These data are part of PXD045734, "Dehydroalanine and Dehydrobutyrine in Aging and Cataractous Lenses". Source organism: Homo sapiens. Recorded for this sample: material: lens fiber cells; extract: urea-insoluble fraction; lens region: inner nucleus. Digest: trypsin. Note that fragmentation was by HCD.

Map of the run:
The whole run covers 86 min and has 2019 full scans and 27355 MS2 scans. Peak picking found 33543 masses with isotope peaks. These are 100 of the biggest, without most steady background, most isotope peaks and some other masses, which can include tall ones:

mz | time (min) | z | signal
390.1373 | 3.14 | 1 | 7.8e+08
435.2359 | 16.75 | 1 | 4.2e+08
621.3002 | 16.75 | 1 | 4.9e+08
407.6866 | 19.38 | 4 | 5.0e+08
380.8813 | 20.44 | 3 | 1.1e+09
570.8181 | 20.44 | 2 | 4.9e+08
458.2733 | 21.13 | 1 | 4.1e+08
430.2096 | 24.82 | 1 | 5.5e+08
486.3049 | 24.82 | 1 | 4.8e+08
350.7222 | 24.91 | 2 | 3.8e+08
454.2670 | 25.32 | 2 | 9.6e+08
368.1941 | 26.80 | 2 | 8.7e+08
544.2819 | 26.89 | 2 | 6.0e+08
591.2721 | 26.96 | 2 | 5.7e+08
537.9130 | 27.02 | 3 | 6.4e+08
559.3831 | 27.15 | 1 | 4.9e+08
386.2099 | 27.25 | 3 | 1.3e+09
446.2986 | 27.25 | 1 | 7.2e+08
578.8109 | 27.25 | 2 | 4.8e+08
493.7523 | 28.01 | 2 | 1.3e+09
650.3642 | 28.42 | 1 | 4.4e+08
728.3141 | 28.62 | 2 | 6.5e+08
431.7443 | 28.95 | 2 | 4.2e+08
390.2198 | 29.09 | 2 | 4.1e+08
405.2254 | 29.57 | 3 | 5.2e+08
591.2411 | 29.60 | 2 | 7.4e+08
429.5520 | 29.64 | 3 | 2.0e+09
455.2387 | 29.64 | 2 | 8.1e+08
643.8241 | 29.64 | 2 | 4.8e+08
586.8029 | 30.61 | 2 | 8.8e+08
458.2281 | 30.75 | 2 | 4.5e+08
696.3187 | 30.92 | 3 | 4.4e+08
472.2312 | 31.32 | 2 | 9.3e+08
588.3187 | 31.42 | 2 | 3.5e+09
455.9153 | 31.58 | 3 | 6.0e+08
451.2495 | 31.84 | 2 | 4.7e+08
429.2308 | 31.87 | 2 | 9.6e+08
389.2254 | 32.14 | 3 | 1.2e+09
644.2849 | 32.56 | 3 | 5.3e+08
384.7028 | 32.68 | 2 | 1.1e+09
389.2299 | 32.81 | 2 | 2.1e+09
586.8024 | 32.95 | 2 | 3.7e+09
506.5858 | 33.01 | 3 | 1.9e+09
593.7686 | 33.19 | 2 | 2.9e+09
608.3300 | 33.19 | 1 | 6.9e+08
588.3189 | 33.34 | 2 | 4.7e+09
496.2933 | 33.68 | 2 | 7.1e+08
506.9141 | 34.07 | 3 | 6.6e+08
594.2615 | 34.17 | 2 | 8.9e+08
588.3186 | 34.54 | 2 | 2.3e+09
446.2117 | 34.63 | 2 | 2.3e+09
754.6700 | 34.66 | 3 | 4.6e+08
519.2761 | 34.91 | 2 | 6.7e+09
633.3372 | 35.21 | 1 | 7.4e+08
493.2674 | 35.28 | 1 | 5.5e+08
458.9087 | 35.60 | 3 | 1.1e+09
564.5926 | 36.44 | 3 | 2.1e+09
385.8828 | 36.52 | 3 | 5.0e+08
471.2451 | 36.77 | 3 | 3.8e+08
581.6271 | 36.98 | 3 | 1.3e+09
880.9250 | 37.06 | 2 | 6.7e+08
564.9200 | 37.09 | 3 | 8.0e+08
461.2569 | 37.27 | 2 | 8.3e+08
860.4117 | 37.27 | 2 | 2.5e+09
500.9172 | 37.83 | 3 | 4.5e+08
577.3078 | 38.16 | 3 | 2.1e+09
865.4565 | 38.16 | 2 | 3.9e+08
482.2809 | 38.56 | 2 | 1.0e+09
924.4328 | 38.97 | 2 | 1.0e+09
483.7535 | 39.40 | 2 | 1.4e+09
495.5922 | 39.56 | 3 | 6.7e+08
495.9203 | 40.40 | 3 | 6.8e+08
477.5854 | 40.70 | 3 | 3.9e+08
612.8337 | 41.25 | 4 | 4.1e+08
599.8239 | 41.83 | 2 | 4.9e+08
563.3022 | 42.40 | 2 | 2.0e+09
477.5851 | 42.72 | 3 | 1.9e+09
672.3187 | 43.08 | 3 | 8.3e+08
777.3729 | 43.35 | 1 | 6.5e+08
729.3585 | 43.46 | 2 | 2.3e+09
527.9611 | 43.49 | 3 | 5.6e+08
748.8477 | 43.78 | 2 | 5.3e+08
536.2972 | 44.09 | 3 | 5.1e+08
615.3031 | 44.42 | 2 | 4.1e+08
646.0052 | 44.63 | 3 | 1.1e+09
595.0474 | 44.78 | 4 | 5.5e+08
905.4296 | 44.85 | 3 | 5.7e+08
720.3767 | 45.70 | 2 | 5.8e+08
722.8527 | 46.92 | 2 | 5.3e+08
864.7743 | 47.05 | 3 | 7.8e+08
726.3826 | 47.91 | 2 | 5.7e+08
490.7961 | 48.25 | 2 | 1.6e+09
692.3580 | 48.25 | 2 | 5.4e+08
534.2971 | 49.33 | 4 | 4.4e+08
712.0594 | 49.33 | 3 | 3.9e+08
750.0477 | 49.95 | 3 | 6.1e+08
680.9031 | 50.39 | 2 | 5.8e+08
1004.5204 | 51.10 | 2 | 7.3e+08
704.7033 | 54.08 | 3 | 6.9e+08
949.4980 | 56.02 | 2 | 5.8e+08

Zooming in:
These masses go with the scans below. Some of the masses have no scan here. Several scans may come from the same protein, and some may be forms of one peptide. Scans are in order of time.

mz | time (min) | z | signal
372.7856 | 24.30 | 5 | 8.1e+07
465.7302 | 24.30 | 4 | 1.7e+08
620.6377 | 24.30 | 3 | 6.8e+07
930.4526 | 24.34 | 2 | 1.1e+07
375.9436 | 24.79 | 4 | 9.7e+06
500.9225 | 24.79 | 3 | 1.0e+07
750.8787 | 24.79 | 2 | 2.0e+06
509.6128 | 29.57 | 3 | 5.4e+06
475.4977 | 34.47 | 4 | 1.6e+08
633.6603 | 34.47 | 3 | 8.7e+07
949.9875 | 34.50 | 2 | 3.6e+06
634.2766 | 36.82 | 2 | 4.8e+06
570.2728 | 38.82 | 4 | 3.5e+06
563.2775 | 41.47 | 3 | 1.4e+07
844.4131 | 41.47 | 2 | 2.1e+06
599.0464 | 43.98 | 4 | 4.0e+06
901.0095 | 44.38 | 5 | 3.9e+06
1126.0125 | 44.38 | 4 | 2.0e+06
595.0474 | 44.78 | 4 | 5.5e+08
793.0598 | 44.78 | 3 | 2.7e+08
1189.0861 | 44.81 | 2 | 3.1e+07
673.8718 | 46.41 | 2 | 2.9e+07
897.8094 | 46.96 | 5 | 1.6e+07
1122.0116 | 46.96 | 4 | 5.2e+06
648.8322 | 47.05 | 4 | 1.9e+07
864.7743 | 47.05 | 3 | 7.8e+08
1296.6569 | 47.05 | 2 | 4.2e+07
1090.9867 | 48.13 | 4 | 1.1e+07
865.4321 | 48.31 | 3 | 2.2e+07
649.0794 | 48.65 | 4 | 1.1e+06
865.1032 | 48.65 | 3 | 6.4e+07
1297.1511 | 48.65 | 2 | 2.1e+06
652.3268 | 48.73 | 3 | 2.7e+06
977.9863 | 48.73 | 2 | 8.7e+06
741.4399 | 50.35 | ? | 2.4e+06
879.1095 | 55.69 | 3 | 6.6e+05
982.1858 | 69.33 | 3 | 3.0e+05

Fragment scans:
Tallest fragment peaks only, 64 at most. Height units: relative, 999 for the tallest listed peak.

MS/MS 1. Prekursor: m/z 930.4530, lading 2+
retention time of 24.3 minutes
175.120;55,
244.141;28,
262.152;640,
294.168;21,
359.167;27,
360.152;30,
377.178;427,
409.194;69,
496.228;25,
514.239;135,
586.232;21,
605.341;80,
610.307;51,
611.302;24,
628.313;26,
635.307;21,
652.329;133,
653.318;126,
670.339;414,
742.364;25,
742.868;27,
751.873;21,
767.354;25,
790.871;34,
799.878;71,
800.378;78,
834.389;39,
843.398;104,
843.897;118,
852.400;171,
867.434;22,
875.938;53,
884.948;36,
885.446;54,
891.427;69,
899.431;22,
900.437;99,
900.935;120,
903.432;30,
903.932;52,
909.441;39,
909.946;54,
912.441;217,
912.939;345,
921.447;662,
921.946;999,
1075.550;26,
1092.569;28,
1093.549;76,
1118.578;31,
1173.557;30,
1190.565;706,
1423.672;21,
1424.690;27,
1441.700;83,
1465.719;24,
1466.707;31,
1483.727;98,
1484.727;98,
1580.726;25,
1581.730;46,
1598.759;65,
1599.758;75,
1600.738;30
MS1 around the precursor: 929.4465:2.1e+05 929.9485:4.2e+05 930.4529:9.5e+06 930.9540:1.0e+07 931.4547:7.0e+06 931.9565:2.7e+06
Assigned peaks: {"precursor-NH3²⁺": 921.946, "b11": 1190.565, "precursor-H2O²⁺": 921.447, "y2": 262.152, "y3": 377.178, "y5": 670.339, "y5-H2O": 652.329, "y5-NH3": 653.318, "b15²⁺ 13C": 843.897, "b15²⁺": 843.398, "b13 13C": 1484.727, "b13": 1483.727, "b5": 605.341, "b14²⁺ 13C": 800.378, "b14 13C": 1599.758, "b14²⁺": 799.878, "N(deam)HR internal": 409.194, "b14": 1598.759, "y1": 175.120, "b14-NH3": 1581.730, "b15-H2O²⁺": 834.389, "b14-H2O²⁺": 790.871, "b13-NH3": 1466.707, "y3-NH3": 360.152, "y2-H2O": 244.141, "b13²⁺ 13C": 742.868, "y3-H2O": 359.167, "HRDS internal": 496.228, "b13²⁺": 742.364, "y6-H2O": 767.354, "b13-H2O": 1465.719, "HR internal": 294.168, "PAAC(cam)AN(deam) internal": 586.232}
Suggested sequence: LTSFRPAAC(cam)AN(deam)HRDSR
Estimated probability: 0.85
Competing matches: none of these [0.15]
Source protein: Beta-crystallin A4 (CRYBA4, P53673)

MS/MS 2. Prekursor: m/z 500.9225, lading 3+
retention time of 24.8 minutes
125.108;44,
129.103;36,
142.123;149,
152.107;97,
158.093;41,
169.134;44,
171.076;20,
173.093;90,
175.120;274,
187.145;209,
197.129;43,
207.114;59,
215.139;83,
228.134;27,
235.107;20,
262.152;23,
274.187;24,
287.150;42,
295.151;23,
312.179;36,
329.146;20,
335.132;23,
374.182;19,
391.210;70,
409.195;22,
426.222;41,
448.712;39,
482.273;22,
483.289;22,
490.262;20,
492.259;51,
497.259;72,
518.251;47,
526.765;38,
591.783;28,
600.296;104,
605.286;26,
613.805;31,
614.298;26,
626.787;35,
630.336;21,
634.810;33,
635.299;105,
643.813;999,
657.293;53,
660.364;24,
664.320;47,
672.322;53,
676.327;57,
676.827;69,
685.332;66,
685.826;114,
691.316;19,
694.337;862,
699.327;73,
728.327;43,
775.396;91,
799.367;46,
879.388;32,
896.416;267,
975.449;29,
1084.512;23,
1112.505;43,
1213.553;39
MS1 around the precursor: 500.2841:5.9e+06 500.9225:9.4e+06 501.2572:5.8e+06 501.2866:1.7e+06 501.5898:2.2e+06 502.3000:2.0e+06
Assigned peaks: {"y11²⁺": 643.813, "y12²⁺": 694.337, "y1": 175.120, "y8": 896.416, "a2": 187.145, "y12-NH3²⁺": 685.826, "y11-NH3²⁺": 635.299, "y10²⁺": 600.296, "b2": 215.139, "y4": 497.259, "SFR internal": 391.210, "y12-H2O²⁺": 685.332, "SF-CO internal": 207.114, "y5": 657.293, "TSFR internal": 492.259, "y9-NH3²⁺": 518.251, "y7": 799.367, "b2-H2O": 197.129, "y6": 728.327, "y1-NH3": 158.093, "y3": 426.222, "y8²⁺": 448.712, "y9²⁺": 526.765, "y2": 312.179, "y11-H2O²⁺": 634.810, "y8-NH3": 879.388, "y10-NH3²⁺": 591.783, "y2-NH3": 295.151, "y3-NH3": 409.195, "SF internal": 235.107, "y5²⁺": 329.146}
Suggested sequence: LTSFRPAAC(cam)ANHR
Estimated probability: 0.99
Source protein: Beta-crystallin A4 (CRYBA4, P53673)

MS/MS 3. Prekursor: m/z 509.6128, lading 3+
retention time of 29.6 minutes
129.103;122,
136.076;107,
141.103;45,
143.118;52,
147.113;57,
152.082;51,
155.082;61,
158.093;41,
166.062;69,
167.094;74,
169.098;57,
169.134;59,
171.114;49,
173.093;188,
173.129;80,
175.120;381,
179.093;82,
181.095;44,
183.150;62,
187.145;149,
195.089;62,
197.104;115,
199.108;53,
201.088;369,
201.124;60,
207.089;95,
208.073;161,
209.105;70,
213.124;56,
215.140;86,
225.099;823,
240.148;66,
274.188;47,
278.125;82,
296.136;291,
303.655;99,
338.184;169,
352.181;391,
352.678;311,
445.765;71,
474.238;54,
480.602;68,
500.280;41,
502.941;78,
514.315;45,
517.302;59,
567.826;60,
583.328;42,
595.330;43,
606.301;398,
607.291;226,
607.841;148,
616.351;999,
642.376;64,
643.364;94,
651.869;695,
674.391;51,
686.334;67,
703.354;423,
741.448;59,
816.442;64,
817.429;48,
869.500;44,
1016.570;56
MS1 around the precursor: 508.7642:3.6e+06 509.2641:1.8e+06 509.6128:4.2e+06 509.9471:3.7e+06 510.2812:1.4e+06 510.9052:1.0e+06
Assigned peaks: {"y10²⁺": 616.351, "b2": 225.099, "y11²⁺": 651.869, "y1": 175.120, "b3": 296.136, "y10-NH3²⁺": 607.841, "a2": 197.104, "b2-H2O": 207.089, "b3-H2O": 278.125, "SI-CO internal": 173.129, "HA internal": 209.105, "y12³⁺": 480.602, "y5-NH3": 642.376, "SI internal": 201.124, "y9²⁺": 567.826, "y8²⁺": 517.302, "AP internal": 169.098, "y8-NH3": 1016.570, "PTFQ internal": 474.238, "PT internal": 199.108, "PT-CO internal": 171.114, "y4-NH3": 514.315, "AP-CO internal": 141.103, "y7-NH3": 869.500, "y1-NH3": 158.093}
Suggested sequence: SHAPTFQVQSIRR
Estimated probability: 0.90
Source protein: Beta-crystallin A4 (CRYBA4, P53673)

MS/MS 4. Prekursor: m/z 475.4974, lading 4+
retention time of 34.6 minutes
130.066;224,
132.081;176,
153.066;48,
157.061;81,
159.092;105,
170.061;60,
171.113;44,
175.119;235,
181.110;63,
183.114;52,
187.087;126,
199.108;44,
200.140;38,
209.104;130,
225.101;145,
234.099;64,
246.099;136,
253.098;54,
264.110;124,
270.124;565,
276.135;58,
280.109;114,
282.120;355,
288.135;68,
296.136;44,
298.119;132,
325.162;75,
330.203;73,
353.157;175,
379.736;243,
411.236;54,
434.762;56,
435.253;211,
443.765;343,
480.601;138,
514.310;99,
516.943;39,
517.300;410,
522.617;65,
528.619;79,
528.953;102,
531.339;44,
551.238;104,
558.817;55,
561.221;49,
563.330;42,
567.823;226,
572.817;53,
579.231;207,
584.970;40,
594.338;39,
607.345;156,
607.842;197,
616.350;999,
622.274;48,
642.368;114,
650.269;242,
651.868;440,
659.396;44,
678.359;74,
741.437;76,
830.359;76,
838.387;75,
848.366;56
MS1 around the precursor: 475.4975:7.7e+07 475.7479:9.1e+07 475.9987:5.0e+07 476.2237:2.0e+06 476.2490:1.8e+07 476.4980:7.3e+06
Against scan 3, this peptide measures about 372.14 Da heavier. Shared peaks include that scan's y1, y8²⁺, y9²⁺, y10²⁺, y11²⁺ and y12³⁺.
Assigned peaks: {"y10²⁺": 616.350, "y11²⁺": 651.868, "y8²⁺": 517.300, "GSH internal": 282.120, "y7²⁺": 443.765, "y6²⁺": 379.736, "b6-H2O": 650.269, "y1": 175.119, "y9²⁺": 567.823, "y7-NH3²⁺": 435.253, "b5-H2O": 579.231, "y10-NH3²⁺": 607.842, "GSHA internal": 353.157, "y10-H2O²⁺": 607.345, "SH internal": 225.101, "y12³⁺": 480.601, "b2-H2O": 298.119, "HA internal": 209.104, "GSH-H2O internal": 264.110, "y5-NH3": 642.368, "imm(W)": 159.092, "y14³⁺ 13C": 528.953, "y4-NH3": 514.310, "y14³⁺": 528.619, "y6-NH3": 741.437, "y5²⁺": 330.203, "a2": 288.135, "HA-CO internal": 181.110, "FQ internal": 276.135, "y7-H2O²⁺": 434.762, "b8-H2O": 848.366, "y9-H2O²⁺": 558.817, "y10³⁺": 411.236, "y5": 659.396, "PT-CO internal": 171.113, "y4": 531.339, "SHA internal": 296.136, "PT internal": 199.108}
Suggested sequence: EWGSHAPTFQVQSIRR
Estimated probability: 0.99
Source protein: Beta-crystallin A4 (CRYBA4, P53673)

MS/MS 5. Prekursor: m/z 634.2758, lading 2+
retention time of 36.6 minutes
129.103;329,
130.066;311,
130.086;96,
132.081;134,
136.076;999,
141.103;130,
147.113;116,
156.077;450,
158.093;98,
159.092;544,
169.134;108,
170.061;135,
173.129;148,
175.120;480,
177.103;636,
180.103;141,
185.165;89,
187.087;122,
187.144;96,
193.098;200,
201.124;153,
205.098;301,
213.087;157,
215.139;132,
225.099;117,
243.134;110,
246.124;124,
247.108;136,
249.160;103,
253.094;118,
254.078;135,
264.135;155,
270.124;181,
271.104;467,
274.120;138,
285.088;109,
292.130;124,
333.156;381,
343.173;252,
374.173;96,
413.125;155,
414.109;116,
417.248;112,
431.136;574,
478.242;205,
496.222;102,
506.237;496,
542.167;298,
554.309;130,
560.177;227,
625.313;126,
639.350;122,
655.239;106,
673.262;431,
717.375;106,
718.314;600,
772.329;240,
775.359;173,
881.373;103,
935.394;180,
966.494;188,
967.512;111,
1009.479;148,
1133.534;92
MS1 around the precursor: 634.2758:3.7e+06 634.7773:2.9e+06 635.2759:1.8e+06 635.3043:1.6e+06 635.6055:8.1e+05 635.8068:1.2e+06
Assigned peaks: {"imm(Y)": 136.076, "a2": 177.103, "y3": 431.136, "y2": 271.104, "y1": 156.077, "y5": 673.262, "b3": 333.156, "b2": 205.098, "y4-H2O": 542.167, "y6": 772.329, "y4": 560.177, "y7": 935.394, "QY-CO internal": 264.135, "y3-H2O": 413.125, "LE-CO internal": 215.139, "QY internal": 292.130, "b2-H2O": 187.087, "y2-H2O": 253.094, "LE internal": 243.134, "b4": 496.222}
Suggested sequence: GFQYVLEC(cam)DH
Estimated probability: 0.99
Source protein: Beta-crystallin A4 (CRYBA4, P53673)

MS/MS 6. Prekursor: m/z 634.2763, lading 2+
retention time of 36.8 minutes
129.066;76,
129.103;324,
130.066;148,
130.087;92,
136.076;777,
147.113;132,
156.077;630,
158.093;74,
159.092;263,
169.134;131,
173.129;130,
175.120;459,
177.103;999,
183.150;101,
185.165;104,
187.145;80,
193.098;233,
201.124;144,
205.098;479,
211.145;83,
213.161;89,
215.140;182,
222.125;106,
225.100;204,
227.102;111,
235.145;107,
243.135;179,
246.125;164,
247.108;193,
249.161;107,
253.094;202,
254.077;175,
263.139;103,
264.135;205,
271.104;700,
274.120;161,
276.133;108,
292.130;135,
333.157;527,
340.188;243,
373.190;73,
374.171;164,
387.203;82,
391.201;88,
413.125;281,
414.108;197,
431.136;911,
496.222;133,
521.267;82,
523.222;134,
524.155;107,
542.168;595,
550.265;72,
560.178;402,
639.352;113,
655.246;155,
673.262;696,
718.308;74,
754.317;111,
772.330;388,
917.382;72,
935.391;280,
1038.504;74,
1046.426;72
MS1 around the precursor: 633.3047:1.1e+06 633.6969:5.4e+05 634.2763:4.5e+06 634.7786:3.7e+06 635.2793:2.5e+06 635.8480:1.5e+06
Same precursor as scan 5 and at about the same time. The peaks in common include that scan's b4, y1, y2, y3, y4, y5, y6 and y7.
Assigned peaks: {"a2": 177.103, "y3": 431.136, "imm(Y)": 136.076, "y2": 271.104, "y5": 673.262, "y1": 156.077, "y4-H2O": 542.168, "b3": 333.157, "b2": 205.098, "y4": 560.178, "y6": 772.330, "y3-H2O": 413.125, "y7": 935.391, "QY-CO internal": 264.135, "y2-H2O": 253.094, "LE-CO internal": 215.140, "LE internal": 243.135, "y5-H2O": 655.246, "QY internal": 292.130, "y8-H2O²⁺": 523.222, "b4": 496.222, "y6-H2O": 754.317, "FQ internal": 276.133, "YV-CO internal": 235.145, "VL-CO internal": 185.165, "YV internal": 263.139, "VL internal": 213.161, "QYV internal": 391.201, "y7-H2O": 917.382, "y8-NH3": 1046.426}
Suggested sequence: GFQYVLEC(cam)DH
Estimated probability: 0.99
Source protein: Beta-crystallin A4 (CRYBA4, P53673)

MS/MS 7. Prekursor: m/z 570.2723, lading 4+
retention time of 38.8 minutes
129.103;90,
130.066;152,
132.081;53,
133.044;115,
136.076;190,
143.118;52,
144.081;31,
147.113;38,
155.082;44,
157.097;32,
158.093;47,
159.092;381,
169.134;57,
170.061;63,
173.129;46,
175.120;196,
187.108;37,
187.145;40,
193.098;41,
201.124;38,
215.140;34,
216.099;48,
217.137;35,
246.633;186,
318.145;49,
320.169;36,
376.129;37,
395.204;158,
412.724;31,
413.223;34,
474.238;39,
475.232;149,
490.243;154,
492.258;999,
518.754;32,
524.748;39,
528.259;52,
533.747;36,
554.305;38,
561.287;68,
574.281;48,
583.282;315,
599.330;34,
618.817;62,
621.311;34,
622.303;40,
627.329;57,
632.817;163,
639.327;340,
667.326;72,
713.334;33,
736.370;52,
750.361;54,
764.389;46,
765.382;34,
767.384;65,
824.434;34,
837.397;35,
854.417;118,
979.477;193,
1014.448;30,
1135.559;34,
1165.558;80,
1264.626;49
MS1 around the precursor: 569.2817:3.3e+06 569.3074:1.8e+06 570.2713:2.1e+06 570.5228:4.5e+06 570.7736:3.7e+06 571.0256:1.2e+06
Assigned peaks: {"y4": 492.258, "imm(W)": 159.092, "y5": 639.327, "b11²⁺": 583.282, "y1": 175.120, "b10": 979.477, "imm(Y)": 136.076, "y4²⁺": 246.633, "b12²⁺": 632.817, "y3": 395.204, "b10²⁺": 490.243, "y4-NH3": 475.232, "y7": 854.417, "imm(C(cam))": 133.044, "a2": 129.103, "b11": 1165.558, "y6": 767.384, "b6": 627.329, "y6-NH3": 750.361, "b5": 528.259, "b12": 1264.626, "PGY internal": 318.145, "b11-H2O²⁺": 574.281, "SQ internal": 216.099, "y1-NH3": 158.093, "b7": 764.389, "PG internal": 155.082, "y5-NH3": 622.303, "C(cam)SQ internal": 376.129, "y5²⁺": 320.169, "y7-NH3": 837.397, "a6": 599.330, "b2": 157.097, "y8": 1014.448}
Suggested sequence: VGSFHVHSGAWVC(cam)SQFPGYR
Estimated probability: 0.99
Source protein: Beta-crystallin A4 (CRYBA4, P53673)

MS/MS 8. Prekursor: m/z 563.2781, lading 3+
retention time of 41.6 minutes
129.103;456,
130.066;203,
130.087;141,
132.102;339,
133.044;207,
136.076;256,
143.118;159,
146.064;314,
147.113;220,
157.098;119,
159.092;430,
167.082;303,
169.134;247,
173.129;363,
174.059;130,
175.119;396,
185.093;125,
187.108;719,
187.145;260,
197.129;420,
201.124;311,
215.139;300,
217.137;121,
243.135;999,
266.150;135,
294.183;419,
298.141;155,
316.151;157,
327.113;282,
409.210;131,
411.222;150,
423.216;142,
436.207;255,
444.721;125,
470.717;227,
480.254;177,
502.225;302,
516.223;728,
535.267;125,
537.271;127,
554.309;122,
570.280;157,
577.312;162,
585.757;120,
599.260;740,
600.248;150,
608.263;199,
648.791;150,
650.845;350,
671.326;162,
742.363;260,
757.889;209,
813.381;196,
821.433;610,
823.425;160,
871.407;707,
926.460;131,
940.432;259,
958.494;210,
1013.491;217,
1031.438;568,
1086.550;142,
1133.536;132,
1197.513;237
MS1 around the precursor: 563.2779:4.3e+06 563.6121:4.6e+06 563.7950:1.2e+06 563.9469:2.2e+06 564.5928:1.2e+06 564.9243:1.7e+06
Assigned peaks: {"y2-H2O": 243.135, "b10-H2O²⁺": 599.260, "b8²⁺": 516.223, "b7": 871.407, "b8": 1031.438, "y1": 132.102, "b6": 742.363, "b7²⁺": 436.207, "b10-H2O": 1197.513, "imm(C(cam))": 133.044, "b10²⁺": 608.263, "b5": 671.326, "b4": 570.280, "b11-H2O²⁺": 648.791}
Suggested sequence: RHEFTAEC(cam)PSVLEL
Estimated probability: 0.99
Source protein: Beta-crystallin A4 (CRYBA4, P53673)

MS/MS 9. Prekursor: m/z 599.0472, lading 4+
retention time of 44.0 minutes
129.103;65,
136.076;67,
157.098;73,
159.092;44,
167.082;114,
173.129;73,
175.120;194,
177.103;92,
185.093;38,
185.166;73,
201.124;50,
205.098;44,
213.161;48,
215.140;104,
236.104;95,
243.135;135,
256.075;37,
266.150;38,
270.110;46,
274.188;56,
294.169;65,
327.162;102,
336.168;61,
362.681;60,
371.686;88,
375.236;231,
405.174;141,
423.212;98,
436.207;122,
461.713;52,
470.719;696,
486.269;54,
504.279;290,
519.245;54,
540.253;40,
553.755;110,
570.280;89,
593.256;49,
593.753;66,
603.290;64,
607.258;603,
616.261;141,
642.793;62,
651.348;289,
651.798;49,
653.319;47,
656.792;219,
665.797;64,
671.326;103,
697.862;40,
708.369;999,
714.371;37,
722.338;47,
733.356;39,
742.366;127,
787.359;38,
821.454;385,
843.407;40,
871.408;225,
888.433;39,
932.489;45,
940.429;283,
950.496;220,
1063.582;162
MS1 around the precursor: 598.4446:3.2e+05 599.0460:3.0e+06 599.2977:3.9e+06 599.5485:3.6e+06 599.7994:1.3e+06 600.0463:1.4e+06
Against scan 8, the neutral mass is about 705.35 Da heavier. Shared peaks include that scan's b4, b5, b6, b7 and b7²⁺.
Assigned peaks: {"y6": 708.369, "b10-H2O²⁺": 607.258, "y7": 821.454, "y4": 504.279, "y5": 651.348, "y3": 375.236, "b7": 871.408, "y8": 950.496, "b11-H2O²⁺": 656.792, "y1": 175.120, "y9": 1063.582, "b10²⁺": 616.261, "LE internal": 243.135, "b6": 742.366, "b7²⁺": 436.207, "LE-CO internal": 215.140, "b5": 671.326, "b5-H2O²⁺": 327.162, "b3": 423.212, "GF-CO internal": 177.103, "b4": 570.280, "b6²⁺": 371.686, "TV-CO internal": 173.129, "VL-CO internal": 185.166, "b2": 294.169, "b11²⁺": 665.797, "b5²⁺": 336.168, "b6-H2O²⁺": 362.681, "y2": 274.188, "y4-H2O": 486.269, "TV internal": 201.124, "VL internal": 213.161, "b5-H2O": 653.319, "b12²⁺": 722.338, "y8-H2O": 932.489, "GF internal": 205.098, "b14²⁺": 843.407, "a6": 714.371}
Suggested sequence: RHEFTAEC(cam)P(ox)SVLELGFETVR
Estimated probability: 0.75
Competing matches: none of these [0.25]
Source protein: Beta-crystallin A4 (CRYBA4, P53673), if the peptide is right

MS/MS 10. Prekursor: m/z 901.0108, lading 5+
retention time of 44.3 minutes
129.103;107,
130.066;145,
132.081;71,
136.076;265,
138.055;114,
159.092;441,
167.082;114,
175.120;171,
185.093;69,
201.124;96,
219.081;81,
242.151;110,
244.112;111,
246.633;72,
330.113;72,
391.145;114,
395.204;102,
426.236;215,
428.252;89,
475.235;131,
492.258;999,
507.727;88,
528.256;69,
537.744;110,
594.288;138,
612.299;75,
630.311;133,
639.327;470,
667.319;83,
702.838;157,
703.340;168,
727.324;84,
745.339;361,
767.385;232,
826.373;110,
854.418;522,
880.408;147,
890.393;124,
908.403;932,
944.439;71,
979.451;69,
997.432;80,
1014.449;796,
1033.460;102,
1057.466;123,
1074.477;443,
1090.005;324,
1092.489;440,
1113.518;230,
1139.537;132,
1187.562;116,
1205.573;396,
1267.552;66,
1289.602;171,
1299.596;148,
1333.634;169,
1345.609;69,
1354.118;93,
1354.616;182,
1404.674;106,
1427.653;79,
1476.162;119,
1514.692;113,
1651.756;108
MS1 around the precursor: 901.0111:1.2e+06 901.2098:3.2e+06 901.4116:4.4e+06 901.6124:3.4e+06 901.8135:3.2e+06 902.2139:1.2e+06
Compared with scan 7, the neutral mass is about 2222.96 Da heavier. The peaks in common include that scan's y1, y3, y4, y4²⁺, y5, y6, y7 and y8.
Assigned peaks: {"y4": 492.258, "b8": 908.403, "y8": 1014.449, "y7": 854.418, "y5": 639.327, "b10-H2O": 1074.477, "imm(W)": 159.092, "b10": 1092.489, "b11": 1205.573, "b7": 745.339, "y19²⁺": 1090.005, "imm(Y)": 136.076, "y6": 767.385, "y9": 1113.518, "PSLQ internal": 426.236, "y24²⁺ 13C": 1354.616, "y1": 175.120, "y23²⁺": 1289.602, "b12": 1333.634, "b13²⁺ 13C": 703.340, "b13²⁺": 702.838, "y10": 1299.596, "a8": 880.408, "b11-H2O²⁺": 594.288, "b6": 630.311, "y20²⁺": 1139.537, "y4-NH3": 475.235, "b8-H2O": 890.393, "b11-H2O": 1187.562, "M(ox)GW internal": 391.145, "PS-H2O internal": 167.082, "y13": 1514.692, "LQ internal": 242.151, "y14²⁺": 826.373, "b10-H2O²⁺": 537.744, "y14": 1651.756, "b13": 1404.674, "y3": 395.204, "LS internal": 201.124, "y24²⁺": 1354.118, "b4": 428.252, "y8²⁺": 507.727, "b7-H2O": 727.324, "b12²⁺": 667.319, "AM(ox) internal": 219.081, "y8-NH3": 997.432, "y12": 1427.653, "b6-H2O": 612.299, "y4²⁺": 246.633, "y16²⁺": 944.439, "PS internal": 185.093, "y24-NH3²⁺": 1345.609}
Suggested sequence: KGELSDDYPSLQAM(ox)GWEGNEVGSFHVHSGAWVC(cam)SQFPGYR
Estimated probability: 0.98
Source protein: Beta-crystallin A4 (CRYBA4, P53673)

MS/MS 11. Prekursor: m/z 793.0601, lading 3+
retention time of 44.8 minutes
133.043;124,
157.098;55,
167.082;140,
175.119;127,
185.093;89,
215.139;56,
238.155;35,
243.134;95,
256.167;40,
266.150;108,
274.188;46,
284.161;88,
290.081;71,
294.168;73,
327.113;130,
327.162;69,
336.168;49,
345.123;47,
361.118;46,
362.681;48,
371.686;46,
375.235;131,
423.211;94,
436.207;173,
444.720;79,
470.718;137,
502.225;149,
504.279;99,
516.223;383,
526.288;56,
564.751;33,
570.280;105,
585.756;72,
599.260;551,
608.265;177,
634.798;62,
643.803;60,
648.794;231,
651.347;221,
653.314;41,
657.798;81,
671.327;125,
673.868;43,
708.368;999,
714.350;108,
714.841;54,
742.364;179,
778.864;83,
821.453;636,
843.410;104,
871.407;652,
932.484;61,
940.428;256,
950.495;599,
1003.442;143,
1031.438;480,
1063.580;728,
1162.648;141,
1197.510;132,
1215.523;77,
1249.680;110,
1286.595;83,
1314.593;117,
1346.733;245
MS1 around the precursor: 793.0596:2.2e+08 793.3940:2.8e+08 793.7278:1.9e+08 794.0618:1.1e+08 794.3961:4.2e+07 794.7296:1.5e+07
Relative to scan 8, the neutral mass is about 689.35 Da heavier. Shared peaks include that scan's b4, b5, b6, b7, b7²⁺, b8, b8²⁺ and b10²⁺. Moved by the same mass: that scan's y1 to 821.453 (y7 here).
Assigned peaks: {"y6": 708.368, "y9": 1063.580, "b7": 871.407, "y7": 821.453, "y8": 950.495, "b10-H2O²⁺": 599.260, "b8": 1031.438, "b8²⁺": 516.223, "y12": 1346.733, "b11-H2O²⁺": 648.794, "y5": 651.347, "b6": 742.364, "b10²⁺": 608.265, "b7²⁺": 436.207, "a8": 1003.442, "y10": 1162.648, "PS-H2O internal": 167.082, "b10-H2O": 1197.510, "y3": 375.235, "C(cam)PS-H2O internal": 327.113, "y1": 175.119, "b5": 671.327, "imm(C(cam))": 133.043, "b11": 1314.593, "y11": 1249.680, "PSV-H2O internal": 266.150, "b4": 570.280, "a7": 843.410, "y4": 504.279, "LE internal": 243.134, "b3": 423.211, "PS internal": 185.093, "PSV internal": 284.161, "a11": 1286.595, "b13²⁺": 778.864, "b11²⁺": 657.798, "b10": 1215.523, "b2": 294.168, "EC(cam) internal": 290.081, "b5-H2O²⁺": 327.162, "y8-H2O": 932.484, "LE-CO internal": 215.139, "PSVLE internal": 526.288, "PS-CO internal": 157.098, "b5²⁺": 336.168, "b6-H2O²⁺": 362.681, "C(cam)PS internal": 345.123, "AEC(cam) internal": 361.118, "b6²⁺": 371.686, "y2": 274.188, "y12²⁺": 673.868, "b5-H2O": 653.314, "b9²⁺": 564.751}
Suggested sequence: RHEFTAEC(cam)PSVLELGFETVR
Estimated probability: 0.99
Source protein: Beta-crystallin A4 (CRYBA4, P53673)

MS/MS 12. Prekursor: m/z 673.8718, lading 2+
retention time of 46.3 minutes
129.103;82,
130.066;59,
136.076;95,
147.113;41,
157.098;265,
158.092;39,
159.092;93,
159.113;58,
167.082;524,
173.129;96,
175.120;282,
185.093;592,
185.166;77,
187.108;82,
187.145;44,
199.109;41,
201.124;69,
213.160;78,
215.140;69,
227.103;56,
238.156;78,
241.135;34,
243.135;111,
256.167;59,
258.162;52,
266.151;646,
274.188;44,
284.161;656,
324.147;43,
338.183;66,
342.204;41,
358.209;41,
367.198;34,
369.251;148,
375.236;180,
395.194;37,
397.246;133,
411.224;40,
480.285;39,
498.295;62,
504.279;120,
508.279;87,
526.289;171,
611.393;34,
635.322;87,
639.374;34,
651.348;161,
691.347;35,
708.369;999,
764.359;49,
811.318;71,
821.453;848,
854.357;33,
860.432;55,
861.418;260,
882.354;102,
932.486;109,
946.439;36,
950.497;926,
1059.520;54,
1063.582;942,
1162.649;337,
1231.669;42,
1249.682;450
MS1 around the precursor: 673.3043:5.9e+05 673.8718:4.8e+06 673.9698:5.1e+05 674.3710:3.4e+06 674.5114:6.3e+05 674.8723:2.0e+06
Relative to scan 11, the neutral mass is about 1030.43 Da lighter. Recurring here: scan 11's y4, y5, y6, y7, y8, y9, y10 and y11. Moved by the same mass: that scan's b10 to 185.093 (b2 here), b11 to 284.161 (b3 here).
Assigned peaks: {"y6": 708.369, "y9": 1063.582, "y8": 950.497, "y7": 821.453, "b3": 284.161, "b3-H2O": 266.151, "b2": 185.093, "b2-H2O": 167.082, "y11": 1249.682, "y10": 1162.649, "y1": 175.120, "a2": 157.098, "y3": 375.236, "b5": 526.289, "y5": 651.348, "a4": 369.251, "b4": 397.246, "y4": 504.279, "LE internal": 243.135, "y8-H2O": 932.486, "TV-CO internal": 173.129, "b5-H2O": 508.279, "SV internal": 187.108, "VL internal": 213.160, "VL-CO internal": 185.166, "TV internal": 201.124, "LE-CO internal": 215.140, "a5": 498.295, "a3": 256.167, "SV-CO internal": 159.113, "y2": 274.188, "y11-H2O": 1231.669, "y3-NH3": 358.209, "VLE internal": 342.204, "y1-NH3": 158.092, "y6-NH3": 691.347, "b6": 639.374}
Suggested sequence: PSVLELGFETVR
Estimated probability: 0.99
Source protein: Beta-crystallin A4 (CRYBA4, P53673)

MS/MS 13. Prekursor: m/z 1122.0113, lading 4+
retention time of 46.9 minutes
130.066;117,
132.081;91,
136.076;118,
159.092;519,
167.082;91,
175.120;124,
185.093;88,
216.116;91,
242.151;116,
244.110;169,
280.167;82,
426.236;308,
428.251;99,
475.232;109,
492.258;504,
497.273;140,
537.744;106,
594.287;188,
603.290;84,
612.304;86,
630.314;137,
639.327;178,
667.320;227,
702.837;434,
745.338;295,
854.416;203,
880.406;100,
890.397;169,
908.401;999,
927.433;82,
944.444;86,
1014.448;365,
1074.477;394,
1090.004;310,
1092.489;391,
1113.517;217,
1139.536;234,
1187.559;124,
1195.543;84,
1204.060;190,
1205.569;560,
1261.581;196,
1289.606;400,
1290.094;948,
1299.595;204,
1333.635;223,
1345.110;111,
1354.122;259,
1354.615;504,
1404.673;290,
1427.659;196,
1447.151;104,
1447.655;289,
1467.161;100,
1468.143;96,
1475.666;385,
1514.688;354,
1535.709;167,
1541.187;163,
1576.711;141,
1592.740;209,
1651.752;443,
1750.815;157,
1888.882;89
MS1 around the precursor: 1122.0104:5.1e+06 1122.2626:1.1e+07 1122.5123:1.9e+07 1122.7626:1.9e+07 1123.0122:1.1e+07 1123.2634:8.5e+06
Relative to scan 10, the neutral mass is about 16.00 Da lighter. Recurring here: scan 10's y12, y13, y14, y16²⁺, y19²⁺, y20²⁺, y23²⁺ and y24²⁺.
Assigned peaks: {"b8": 908.401, "b11": 1205.569, "imm(W)": 159.092, "y4": 492.258, "y24²⁺ 13C": 1354.615, "y14": 1651.752, "b13²⁺": 702.837, "y23²⁺": 1289.606, "b10-H2O": 1074.477, "b10": 1092.489, "y26²⁺": 1475.666, "y8": 1014.448, "y13": 1514.688, "y19²⁺": 1090.004, "PSLQ internal": 426.236, "b7": 745.338, "b13": 1404.673, "y25²⁺ 13C": 1447.655, "y24²⁺": 1354.122, "y20²⁺": 1139.536, "b12²⁺": 667.320, "b12": 1333.635, "y9": 1113.517, "b15": 1592.740, "y10": 1299.595, "y7": 854.416, "y12": 1427.659, "y21²⁺": 1204.060, "b11-H2O²⁺": 594.287, "y5": 639.327, "b8-H2O": 890.397, "GW internal": 244.110, "b14": 1535.709, "y27²⁺": 1541.187, "y15": 1750.815, "y28²⁺": 1576.711, "b5-H2O": 497.273, "b6": 630.314, "y1": 175.120, "b11-H2O": 1187.559, "imm(Y)": 136.076, "LQ internal": 242.151, "y24-H2O²⁺": 1345.110, "y4-NH3": 475.232, "b10-H2O²⁺": 537.744, "y25²⁺": 1447.151, "y26-NH3²⁺": 1467.161, "a8": 880.406, "b4": 428.251, "PS-H2O internal": 167.082, "GW-CO internal": 216.116, "PS internal": 185.093, "y16²⁺": 944.444, "b6-H2O": 612.304, "b11²⁺": 603.290, "y21-NH3²⁺": 1195.543}
Suggested sequence: KGELSDDYPSLQAMGWEGNEVGSFHVHSGAWVC(cam)SQFPGYR
Estimated probability: 0.99
Source protein: Beta-crystallin A4 (CRYBA4, P53673)

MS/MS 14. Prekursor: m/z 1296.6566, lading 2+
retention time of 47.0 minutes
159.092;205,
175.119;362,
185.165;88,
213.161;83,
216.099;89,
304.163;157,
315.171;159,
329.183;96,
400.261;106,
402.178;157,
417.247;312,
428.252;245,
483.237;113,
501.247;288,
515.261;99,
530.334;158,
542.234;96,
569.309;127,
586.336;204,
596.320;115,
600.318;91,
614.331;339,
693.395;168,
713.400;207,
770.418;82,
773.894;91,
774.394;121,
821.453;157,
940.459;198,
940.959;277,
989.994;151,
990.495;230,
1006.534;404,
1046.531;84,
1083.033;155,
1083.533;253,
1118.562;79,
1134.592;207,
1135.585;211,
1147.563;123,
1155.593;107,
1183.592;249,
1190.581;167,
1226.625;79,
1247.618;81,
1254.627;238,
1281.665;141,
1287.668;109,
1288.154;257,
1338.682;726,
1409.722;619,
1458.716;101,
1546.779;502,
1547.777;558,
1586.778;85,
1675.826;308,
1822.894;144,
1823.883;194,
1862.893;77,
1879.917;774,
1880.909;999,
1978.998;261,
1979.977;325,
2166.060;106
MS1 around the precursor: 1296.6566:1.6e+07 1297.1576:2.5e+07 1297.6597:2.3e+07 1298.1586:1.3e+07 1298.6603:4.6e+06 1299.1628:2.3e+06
Assigned peaks: {"y16 13C": 1880.909, "y16": 1879.917, "y11": 1338.682, "y12": 1409.722, "y13 13C": 1547.777, "y13": 1546.779, "y8": 1006.534, "y1": 175.119, "b6": 614.331, "y3": 417.247, "y14": 1675.826, "y16²⁺ 13C": 940.959, "y17": 1978.998, "precursor-NH3²⁺": 1288.154, "y18²⁺ 13C": 1083.533, "b11": 1183.592, "b5": 428.252, "b12": 1254.627, "y17²⁺ 13C": 990.495, "y9": 1134.592, "b7": 713.400, "imm(W)": 159.092, "a6": 586.336, "y16²⁺": 940.459, "y15 13C": 1823.883, "y5": 693.395, "y21²⁺": 1190.581, "y4": 530.334, "SGAW internal": 402.178, "y6": 821.453, "y2": 304.163, "y18²⁺": 1083.033, "y17²⁺": 989.994, "y15": 1822.894, "y10": 1281.665, "y13²⁺ 13C": 774.394, "b6-H2O": 596.320, "a11": 1155.593, "b14": 1458.716, "LSGA internal": 329.183, "y13²⁺": 773.894, "SGA internal": 216.099, "a2": 185.165, "b15": 1586.778, "b10": 1046.531, "b2": 213.161, "b8": 770.418, "y19²⁺": 1118.562, "y16-NH3": 1862.893}
Suggested sequence: VLSGAWVGFEHAGFQGQQYILER
Estimated probability: 0.99
Source protein: Beta-crystallin A4 (CRYBA4, P53673)

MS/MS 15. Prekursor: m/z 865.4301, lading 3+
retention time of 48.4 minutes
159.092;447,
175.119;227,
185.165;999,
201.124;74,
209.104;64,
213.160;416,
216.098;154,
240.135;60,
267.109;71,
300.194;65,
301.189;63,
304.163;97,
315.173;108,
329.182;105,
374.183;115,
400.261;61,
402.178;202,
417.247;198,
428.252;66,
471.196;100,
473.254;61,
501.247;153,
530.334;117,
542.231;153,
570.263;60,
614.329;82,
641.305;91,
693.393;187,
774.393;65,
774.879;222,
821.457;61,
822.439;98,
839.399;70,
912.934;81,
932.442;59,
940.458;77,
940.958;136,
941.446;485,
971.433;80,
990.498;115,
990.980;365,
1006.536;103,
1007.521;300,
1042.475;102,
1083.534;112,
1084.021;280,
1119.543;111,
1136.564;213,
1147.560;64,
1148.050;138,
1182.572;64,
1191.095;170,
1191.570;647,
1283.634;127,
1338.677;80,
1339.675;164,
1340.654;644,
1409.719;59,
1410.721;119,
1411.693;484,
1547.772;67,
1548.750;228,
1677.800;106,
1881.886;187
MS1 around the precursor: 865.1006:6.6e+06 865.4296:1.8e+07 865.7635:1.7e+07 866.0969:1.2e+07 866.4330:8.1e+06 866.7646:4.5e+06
Against scan 14, this peptide measures about 1.97 Da heavier. Shared peaks include scan 14's b2, b5, b6, y1, y2, y3, y4 and y5. Shifted by that mass: that scan's y9 to 1136.564, y10 to 1283.634, y11 to 1340.654, y12 to 1411.693, y13 to 1548.750.
Assigned peaks: {"a2": 185.165, "y21²⁺": 1191.570, "y11": 1340.654, "y16²⁺": 941.446, "y12": 1411.693, "imm(W)": 159.092, "b2": 213.160, "y17²⁺": 990.980, "y8": 1007.521, "y18²⁺": 1084.021, "y13": 1548.750, "y1": 175.119, "y13²⁺": 774.879, "y9": 1136.564, "SGAW internal": 402.178, "y3": 417.247, "y16": 1881.886, "y5": 693.393, "SGA internal": 216.098, "y20²⁺": 1148.050, "y10": 1283.634, "y4": 530.334, "y8-NH3": 990.498, "y19²⁺": 1119.543, "y14": 1677.800, "LSGA internal": 329.182, "y6": 822.439, "y2": 304.163, "b6": 614.329, "y15²⁺": 912.934, "LS internal": 201.124, "EH internal": 267.109, "y14²⁺": 839.399, "b5": 428.252, "b3": 300.194, "y21-H2O²⁺": 1182.572, "HA internal": 209.104, "y16-H2O²⁺": 932.442}
Suggested sequence: VLSGAWVGFEHAGFQ(deam)GQQ(deam)YILER
Estimated probability: 0.65
Competing matches: VLSGAWVGFEHAGFQ(deam)GQ(deam)QYILER [0.30]
Same sequence; the site is what is uncertain.
Source protein: Beta-crystallin A4 (CRYBA4, P53673)

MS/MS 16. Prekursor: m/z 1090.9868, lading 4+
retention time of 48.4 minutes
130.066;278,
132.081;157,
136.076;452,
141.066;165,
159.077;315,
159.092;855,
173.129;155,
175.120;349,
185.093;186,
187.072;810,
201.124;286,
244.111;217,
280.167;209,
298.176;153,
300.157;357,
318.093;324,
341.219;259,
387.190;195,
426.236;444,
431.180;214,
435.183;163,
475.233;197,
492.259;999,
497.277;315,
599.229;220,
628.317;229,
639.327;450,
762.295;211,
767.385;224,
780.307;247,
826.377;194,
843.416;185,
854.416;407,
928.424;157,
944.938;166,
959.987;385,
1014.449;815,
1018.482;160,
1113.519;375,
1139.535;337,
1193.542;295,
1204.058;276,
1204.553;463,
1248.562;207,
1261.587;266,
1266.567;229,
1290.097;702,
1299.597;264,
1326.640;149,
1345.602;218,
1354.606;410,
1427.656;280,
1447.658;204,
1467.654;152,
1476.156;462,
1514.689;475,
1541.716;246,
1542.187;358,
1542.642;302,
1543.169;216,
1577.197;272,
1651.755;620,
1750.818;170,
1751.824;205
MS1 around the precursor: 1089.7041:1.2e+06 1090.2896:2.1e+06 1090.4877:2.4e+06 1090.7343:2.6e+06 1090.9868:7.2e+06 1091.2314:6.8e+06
Compared with scan 13, this peptide measures about 124.10 Da lighter. Shared peaks include scan 13's y9, y10, y12, y13, y14, y15, y20²⁺ and y21²⁺.
Assigned peaks: {"y4": 492.259, "imm(W)": 159.092, "y8": 1014.449, "b2": 187.072, "y14": 1651.755, "y13": 1514.689, "y21²⁺ 13C": 1204.553, "imm(Y)": 136.076, "y5": 639.327, "PSLQ internal": 426.236, "y36³⁺": 1354.606, "y7": 854.416, "y9": 1113.519, "b3": 300.157, "y1": 175.120, "y20²⁺": 1139.535, "SDD internal": 318.093, "PSLQA internal": 497.277, "a2": 159.077, "LS internal": 201.124, "y12": 1427.656, "y21²⁺": 1204.058, "y10": 1299.597, "b7": 780.307, "PSLQAM internal": 628.317, "y6": 767.385, "b6-H2O": 599.229, "y24-NH3²⁺": 1345.602, "y27²⁺": 1543.169, "LSDD internal": 431.180, "b7-H2O": 762.295, "PSL-H2O internal": 280.167, "y15 13C": 1751.824, "y4-NH3": 475.233, "b4": 387.190, "y14²⁺": 826.377, "PS internal": 185.093, "y15": 1750.818, "LS-CO internal": 173.129, "PSL internal": 298.176}
Suggested sequence: GELSDDYPSLQAMGW(kyn)EGNEVGSFHVHSGAWVC(cam)SQFPGYR
Estimated probability: 0.75
Competing matches: none of these [0.25]
Source protein: Beta-crystallin A4 (CRYBA4, P53673), if the peptide is right

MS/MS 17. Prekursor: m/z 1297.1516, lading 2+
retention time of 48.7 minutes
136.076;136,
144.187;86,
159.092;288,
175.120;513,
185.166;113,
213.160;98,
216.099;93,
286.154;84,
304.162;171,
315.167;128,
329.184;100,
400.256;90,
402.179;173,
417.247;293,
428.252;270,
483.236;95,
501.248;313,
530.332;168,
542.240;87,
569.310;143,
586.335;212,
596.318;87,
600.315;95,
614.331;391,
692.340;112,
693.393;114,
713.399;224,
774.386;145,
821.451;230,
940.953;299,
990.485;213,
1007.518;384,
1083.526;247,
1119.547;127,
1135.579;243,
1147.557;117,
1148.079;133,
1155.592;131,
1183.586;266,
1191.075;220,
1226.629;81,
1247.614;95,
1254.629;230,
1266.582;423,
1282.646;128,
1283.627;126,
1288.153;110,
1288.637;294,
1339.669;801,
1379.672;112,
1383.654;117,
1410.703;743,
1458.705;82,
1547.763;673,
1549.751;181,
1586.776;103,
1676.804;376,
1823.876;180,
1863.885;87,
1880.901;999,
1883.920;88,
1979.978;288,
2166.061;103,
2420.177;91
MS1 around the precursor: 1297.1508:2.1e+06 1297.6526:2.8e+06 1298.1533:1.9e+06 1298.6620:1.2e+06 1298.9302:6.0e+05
Against scan 14, this peptide measures about 0.99 Da heavier. The peaks in common include that scan's b12, b15, y1, y2, y3, y4, y5 and y6. Moved by the same mass: that scan's y8 to 1007.518, y9 to 1135.579, y10 to 1282.646, y11 to 1339.669, y12 to 1410.703.
Assigned peaks: {"y16": 1880.901, "y11": 1339.669, "y12": 1410.703, "y13": 1547.763, "y1": 175.120, "b6": 614.331, "y8": 1007.518, "y14": 1676.804, "y16²⁺": 940.953, "precursor-NH3²⁺": 1288.637, "y3": 417.247, "imm(W)": 159.092, "y17": 1979.978, "b5": 428.252, "b11": 1183.586, "y18²⁺": 1083.526, "y9": 1135.579, "b12": 1254.629, "y6": 821.451, "b7": 713.399, "y21²⁺": 1191.075, "y17²⁺": 990.485, "a6": 586.335, "y15": 1823.876, "SGAW internal": 402.179, "y2": 304.162, "y4": 530.332, "y13²⁺": 774.386, "imm(Y)": 136.076, "a11": 1155.592, "y10": 1282.646, "y20²⁺": 1147.557, "y5": 693.393, "a2": 185.166, "precursor-H2O²⁺": 1288.153, "y18": 2166.061, "b15": 1586.776, "LSGA internal": 329.184, "b2": 213.160, "y22²⁺": 1247.614, "SGA internal": 216.099, "a5": 400.256, "b6-H2O": 596.318, "y16-NH3": 1863.885, "y2-H2O": 286.154, "a12": 1226.629}
Suggested sequence: VLSGAWVGFEHAGFQGQ(deam)QYILER
Estimated probability: 0.95
Source protein: Beta-crystallin A4 (CRYBA4, P53673)

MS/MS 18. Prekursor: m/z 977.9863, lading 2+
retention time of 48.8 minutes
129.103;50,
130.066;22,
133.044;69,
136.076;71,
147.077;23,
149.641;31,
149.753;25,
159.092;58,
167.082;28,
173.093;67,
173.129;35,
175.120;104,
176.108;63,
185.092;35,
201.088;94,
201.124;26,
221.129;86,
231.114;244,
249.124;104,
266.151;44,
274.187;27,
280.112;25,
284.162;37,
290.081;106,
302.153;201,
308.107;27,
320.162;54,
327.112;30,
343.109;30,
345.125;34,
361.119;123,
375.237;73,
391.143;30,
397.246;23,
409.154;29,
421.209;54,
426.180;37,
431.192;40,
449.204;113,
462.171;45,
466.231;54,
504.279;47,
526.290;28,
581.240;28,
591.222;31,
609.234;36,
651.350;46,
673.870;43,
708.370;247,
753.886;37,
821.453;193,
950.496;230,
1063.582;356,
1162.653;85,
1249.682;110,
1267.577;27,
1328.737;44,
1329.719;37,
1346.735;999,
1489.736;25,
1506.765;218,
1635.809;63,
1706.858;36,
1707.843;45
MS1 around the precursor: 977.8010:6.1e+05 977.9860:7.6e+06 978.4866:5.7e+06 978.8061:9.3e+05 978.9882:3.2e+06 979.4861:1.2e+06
Compared with scan 11, this peptide measures about 422.20 Da lighter. Shared peaks include that scan's y6, y7, y8, y9, y10, y11, y12 and y12²⁺. Moved by the same mass: scan 11's b5 to 249.124 (b2 here), b6 to 320.162 (b3 here), b7 to 449.204 (b4 here), b8 to 609.234 (b5 here).
Assigned peaks: {"y12": 1346.735, "y9": 1063.582, "y6": 708.370, "b2-H2O": 231.114, "y8": 950.496, "y13": 1506.765, "b3-H2O": 302.153, "y7": 821.453, "AEC(cam) internal": 361.119, "b4": 449.204, "y11": 1249.682, "EC(cam) internal": 290.081, "b2": 249.124, "y1": 175.120, "AE internal": 201.088, "a2": 221.129, "y10": 1162.653, "y3": 375.237, "imm(C(cam))": 133.044, "TA internal": 173.093, "y14": 1635.809, "a4": 421.209, "b3": 320.162, "y4": 504.279, "y5": 651.350, "PSV-H2O internal": 266.151, "y12-H2O": 1328.737, "y12²⁺": 673.870, "b4-H2O": 431.192, "y13²⁺": 753.886, "PSV internal": 284.162, "y12-NH3": 1329.719, "y15": 1706.858, "b5": 609.234, "TV-CO internal": 173.129, "PS internal": 185.092, "C(cam)PS internal": 345.125, "b5-H2O": 591.222, "AEC(cam)-H2O internal": 343.109, "C(cam)PS-H2O internal": 327.112, "a5": 581.240, "PSVLE internal": 526.290, "PS-H2O internal": 167.082, "y2": 274.187, "TV internal": 201.124, "y13-NH3": 1489.736, "PSVL internal": 397.246}
Suggested sequence: FTAEC(cam)PSVLELGFETVR
Estimated probability: 0.99
Source protein: Beta-crystallin A4 (CRYBA4, P53673)

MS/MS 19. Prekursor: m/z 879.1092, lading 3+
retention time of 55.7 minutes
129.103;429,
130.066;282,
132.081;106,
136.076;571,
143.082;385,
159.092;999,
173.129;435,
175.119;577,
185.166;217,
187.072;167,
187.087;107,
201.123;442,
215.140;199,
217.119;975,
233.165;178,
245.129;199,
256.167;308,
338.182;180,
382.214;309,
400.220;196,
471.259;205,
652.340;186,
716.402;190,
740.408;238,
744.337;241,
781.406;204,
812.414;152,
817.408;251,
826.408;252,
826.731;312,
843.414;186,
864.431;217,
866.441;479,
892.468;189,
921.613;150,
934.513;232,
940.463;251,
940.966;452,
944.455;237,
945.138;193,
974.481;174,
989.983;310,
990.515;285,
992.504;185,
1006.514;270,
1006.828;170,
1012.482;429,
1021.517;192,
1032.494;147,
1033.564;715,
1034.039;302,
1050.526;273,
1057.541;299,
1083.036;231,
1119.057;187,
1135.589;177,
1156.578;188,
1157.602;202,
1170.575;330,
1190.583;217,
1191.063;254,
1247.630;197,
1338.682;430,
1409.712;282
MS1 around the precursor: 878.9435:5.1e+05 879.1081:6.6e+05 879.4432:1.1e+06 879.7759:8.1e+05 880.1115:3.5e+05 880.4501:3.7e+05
Assigned peaks: {"imm(W)": 159.092, "y1": 175.119, "imm(Y)": 136.076, "y16²⁺ 13C": 940.966, "y11": 1338.682, "b1": 143.082, "y17²⁺": 989.983, "b4-H2O": 382.214, "b2": 256.167, "y12": 1409.712, "y16²⁺": 940.463, "y18²⁺": 1083.036, "y21²⁺": 1190.583, "b5": 471.259, "b4": 400.220}
Suggested sequence: (carb)-VLSGAWVGFEHAGFQGQQYILER
Estimated probability: 0.40
Competing matches: none of these [0.60]
Source protein: Beta-crystallin A4 (CRYBA4, P53673), if the peptide is right

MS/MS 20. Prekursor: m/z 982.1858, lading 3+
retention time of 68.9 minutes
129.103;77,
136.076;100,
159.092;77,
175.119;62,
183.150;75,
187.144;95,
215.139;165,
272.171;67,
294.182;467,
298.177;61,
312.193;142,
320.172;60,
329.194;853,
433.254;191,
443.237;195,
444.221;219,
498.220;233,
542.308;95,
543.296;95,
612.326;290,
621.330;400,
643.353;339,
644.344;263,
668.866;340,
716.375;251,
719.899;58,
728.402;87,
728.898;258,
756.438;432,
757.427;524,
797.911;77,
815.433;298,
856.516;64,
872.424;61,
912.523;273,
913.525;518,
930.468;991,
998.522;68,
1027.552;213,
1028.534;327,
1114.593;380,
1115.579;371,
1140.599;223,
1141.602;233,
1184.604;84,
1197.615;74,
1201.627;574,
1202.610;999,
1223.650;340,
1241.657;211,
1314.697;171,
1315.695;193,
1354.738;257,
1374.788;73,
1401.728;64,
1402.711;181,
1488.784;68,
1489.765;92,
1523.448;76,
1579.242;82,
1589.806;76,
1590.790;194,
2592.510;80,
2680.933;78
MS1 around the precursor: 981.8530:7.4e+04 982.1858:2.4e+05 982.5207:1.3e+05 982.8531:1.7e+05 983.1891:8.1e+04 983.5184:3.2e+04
Assigned peaks: nothing assigned
Suggested sequence: not identified
Part of the spectrum fits: YRIPADVDPLTITSSLSSDGVLTVNGPR (3+), giving y1 175.119, y2 272.171, b2 320.172, y3 329.194, b3 433.254, y4 443.237, y5 542.308, y6 643.353, b6 716.375, y7 756.438, y9 912.523, b8 930.468, y10 1027.552, y11 1114.593, b10 1140.599, b11 1241.657, y13 1314.697, b12 1354.738, y14 1401.728, y16 1589.806

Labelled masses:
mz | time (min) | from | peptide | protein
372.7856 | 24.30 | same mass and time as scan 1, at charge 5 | LTSFRPAAC(cam)AN(deam)HRDSR | CRYBA4
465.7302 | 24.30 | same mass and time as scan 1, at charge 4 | LTSFRPAAC(cam)AN(deam)HRDSR | CRYBA4
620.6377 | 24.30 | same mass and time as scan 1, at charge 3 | LTSFRPAAC(cam)AN(deam)HRDSR | CRYBA4
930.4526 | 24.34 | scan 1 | LTSFRPAAC(cam)AN(deam)HRDSR | CRYBA4
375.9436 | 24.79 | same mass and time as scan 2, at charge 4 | LTSFRPAAC(cam)ANHR | CRYBA4
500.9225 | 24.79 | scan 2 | LTSFRPAAC(cam)ANHR | CRYBA4
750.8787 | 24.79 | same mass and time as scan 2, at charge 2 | LTSFRPAAC(cam)ANHR | CRYBA4
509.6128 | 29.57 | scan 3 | SHAPTFQVQSIRR | CRYBA4
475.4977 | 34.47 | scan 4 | EWGSHAPTFQVQSIRR | CRYBA4
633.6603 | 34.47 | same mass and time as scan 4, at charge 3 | EWGSHAPTFQVQSIRR | CRYBA4
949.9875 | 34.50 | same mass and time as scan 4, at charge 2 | EWGSHAPTFQVQSIRR | CRYBA4
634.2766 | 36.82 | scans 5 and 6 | GFQYVLEC(cam)DH | CRYBA4
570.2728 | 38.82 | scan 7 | VGSFHVHSGAWVC(cam)SQFPGYR | CRYBA4
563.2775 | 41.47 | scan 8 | RHEFTAEC(cam)PSVLEL | CRYBA4
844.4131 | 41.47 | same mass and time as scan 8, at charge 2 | RHEFTAEC(cam)PSVLEL | CRYBA4
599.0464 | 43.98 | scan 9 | RHEFTAEC(cam)P(ox)SVLELGFETVR (uncertain) | CRYBA4, if the peptide is right
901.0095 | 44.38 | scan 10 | KGELSDDYPSLQAM(ox)GWEGNEVGSFHVHSGAWVC(cam)SQFPGYR | CRYBA4
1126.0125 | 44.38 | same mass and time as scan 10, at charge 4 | KGELSDDYPSLQAM(ox)GWEGNEVGSFHVHSGAWVC(cam)SQFPGYR | CRYBA4
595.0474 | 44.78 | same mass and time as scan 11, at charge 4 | RHEFTAEC(cam)PSVLELGFETVR | CRYBA4
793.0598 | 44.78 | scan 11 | RHEFTAEC(cam)PSVLELGFETVR | CRYBA4
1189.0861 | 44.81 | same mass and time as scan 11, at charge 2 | RHEFTAEC(cam)PSVLELGFETVR | CRYBA4
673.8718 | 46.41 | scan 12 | PSVLELGFETVR | CRYBA4
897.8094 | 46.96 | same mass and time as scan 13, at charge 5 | KGELSDDYPSLQAMGWEGNEVGSFHVHSGAWVC(cam)SQFPGYR | CRYBA4
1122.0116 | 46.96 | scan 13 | KGELSDDYPSLQAMGWEGNEVGSFHVHSGAWVC(cam)SQFPGYR | CRYBA4
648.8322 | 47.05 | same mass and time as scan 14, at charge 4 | VLSGAWVGFEHAGFQGQQYILER | CRYBA4
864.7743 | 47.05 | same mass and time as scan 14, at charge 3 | VLSGAWVGFEHAGFQGQQYILER | CRYBA4
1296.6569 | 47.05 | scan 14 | VLSGAWVGFEHAGFQGQQYILER | CRYBA4
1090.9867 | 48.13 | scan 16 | GELSDDYPSLQAMGW(kyn)EGNEVGSFHVHSGAWVC(cam)SQFPGYR (uncertain) | CRYBA4, if the peptide is right
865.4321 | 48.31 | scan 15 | VLSGAWVGFEHAGFQ(deam)GQQ(deam)YILER (site uncertain) | CRYBA4
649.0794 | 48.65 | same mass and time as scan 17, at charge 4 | VLSGAWVGFEHAGFQGQ(deam)QYILER | CRYBA4
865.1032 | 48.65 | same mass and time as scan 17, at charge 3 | VLSGAWVGFEHAGFQGQ(deam)QYILER | CRYBA4
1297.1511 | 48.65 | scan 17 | VLSGAWVGFEHAGFQGQ(deam)QYILER | CRYBA4
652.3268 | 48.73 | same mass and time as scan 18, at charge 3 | FTAEC(cam)PSVLELGFETVR | CRYBA4
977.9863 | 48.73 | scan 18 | FTAEC(cam)PSVLELGFETVR | CRYBA4
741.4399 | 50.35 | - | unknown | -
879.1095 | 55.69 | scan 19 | (carb)-VLSGAWVGFEHAGFQGQQYILER (only a guess) | CRYBA4, if the peptide is right
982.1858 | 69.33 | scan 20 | unknown | -

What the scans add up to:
- Scans 1, 2, 3, 4, 5, 6, 7, 8, 10, 11, 12, 13, 14, 15, 17 and 18: 12 peptides of Beta-crystallin A4 (CRYBA4, P53673). These scans cover residues 26-45, 49-71, 91-106, 119-168 and 178-193 of its 196 residues. Scans 9, 16 and 19 may belong here too.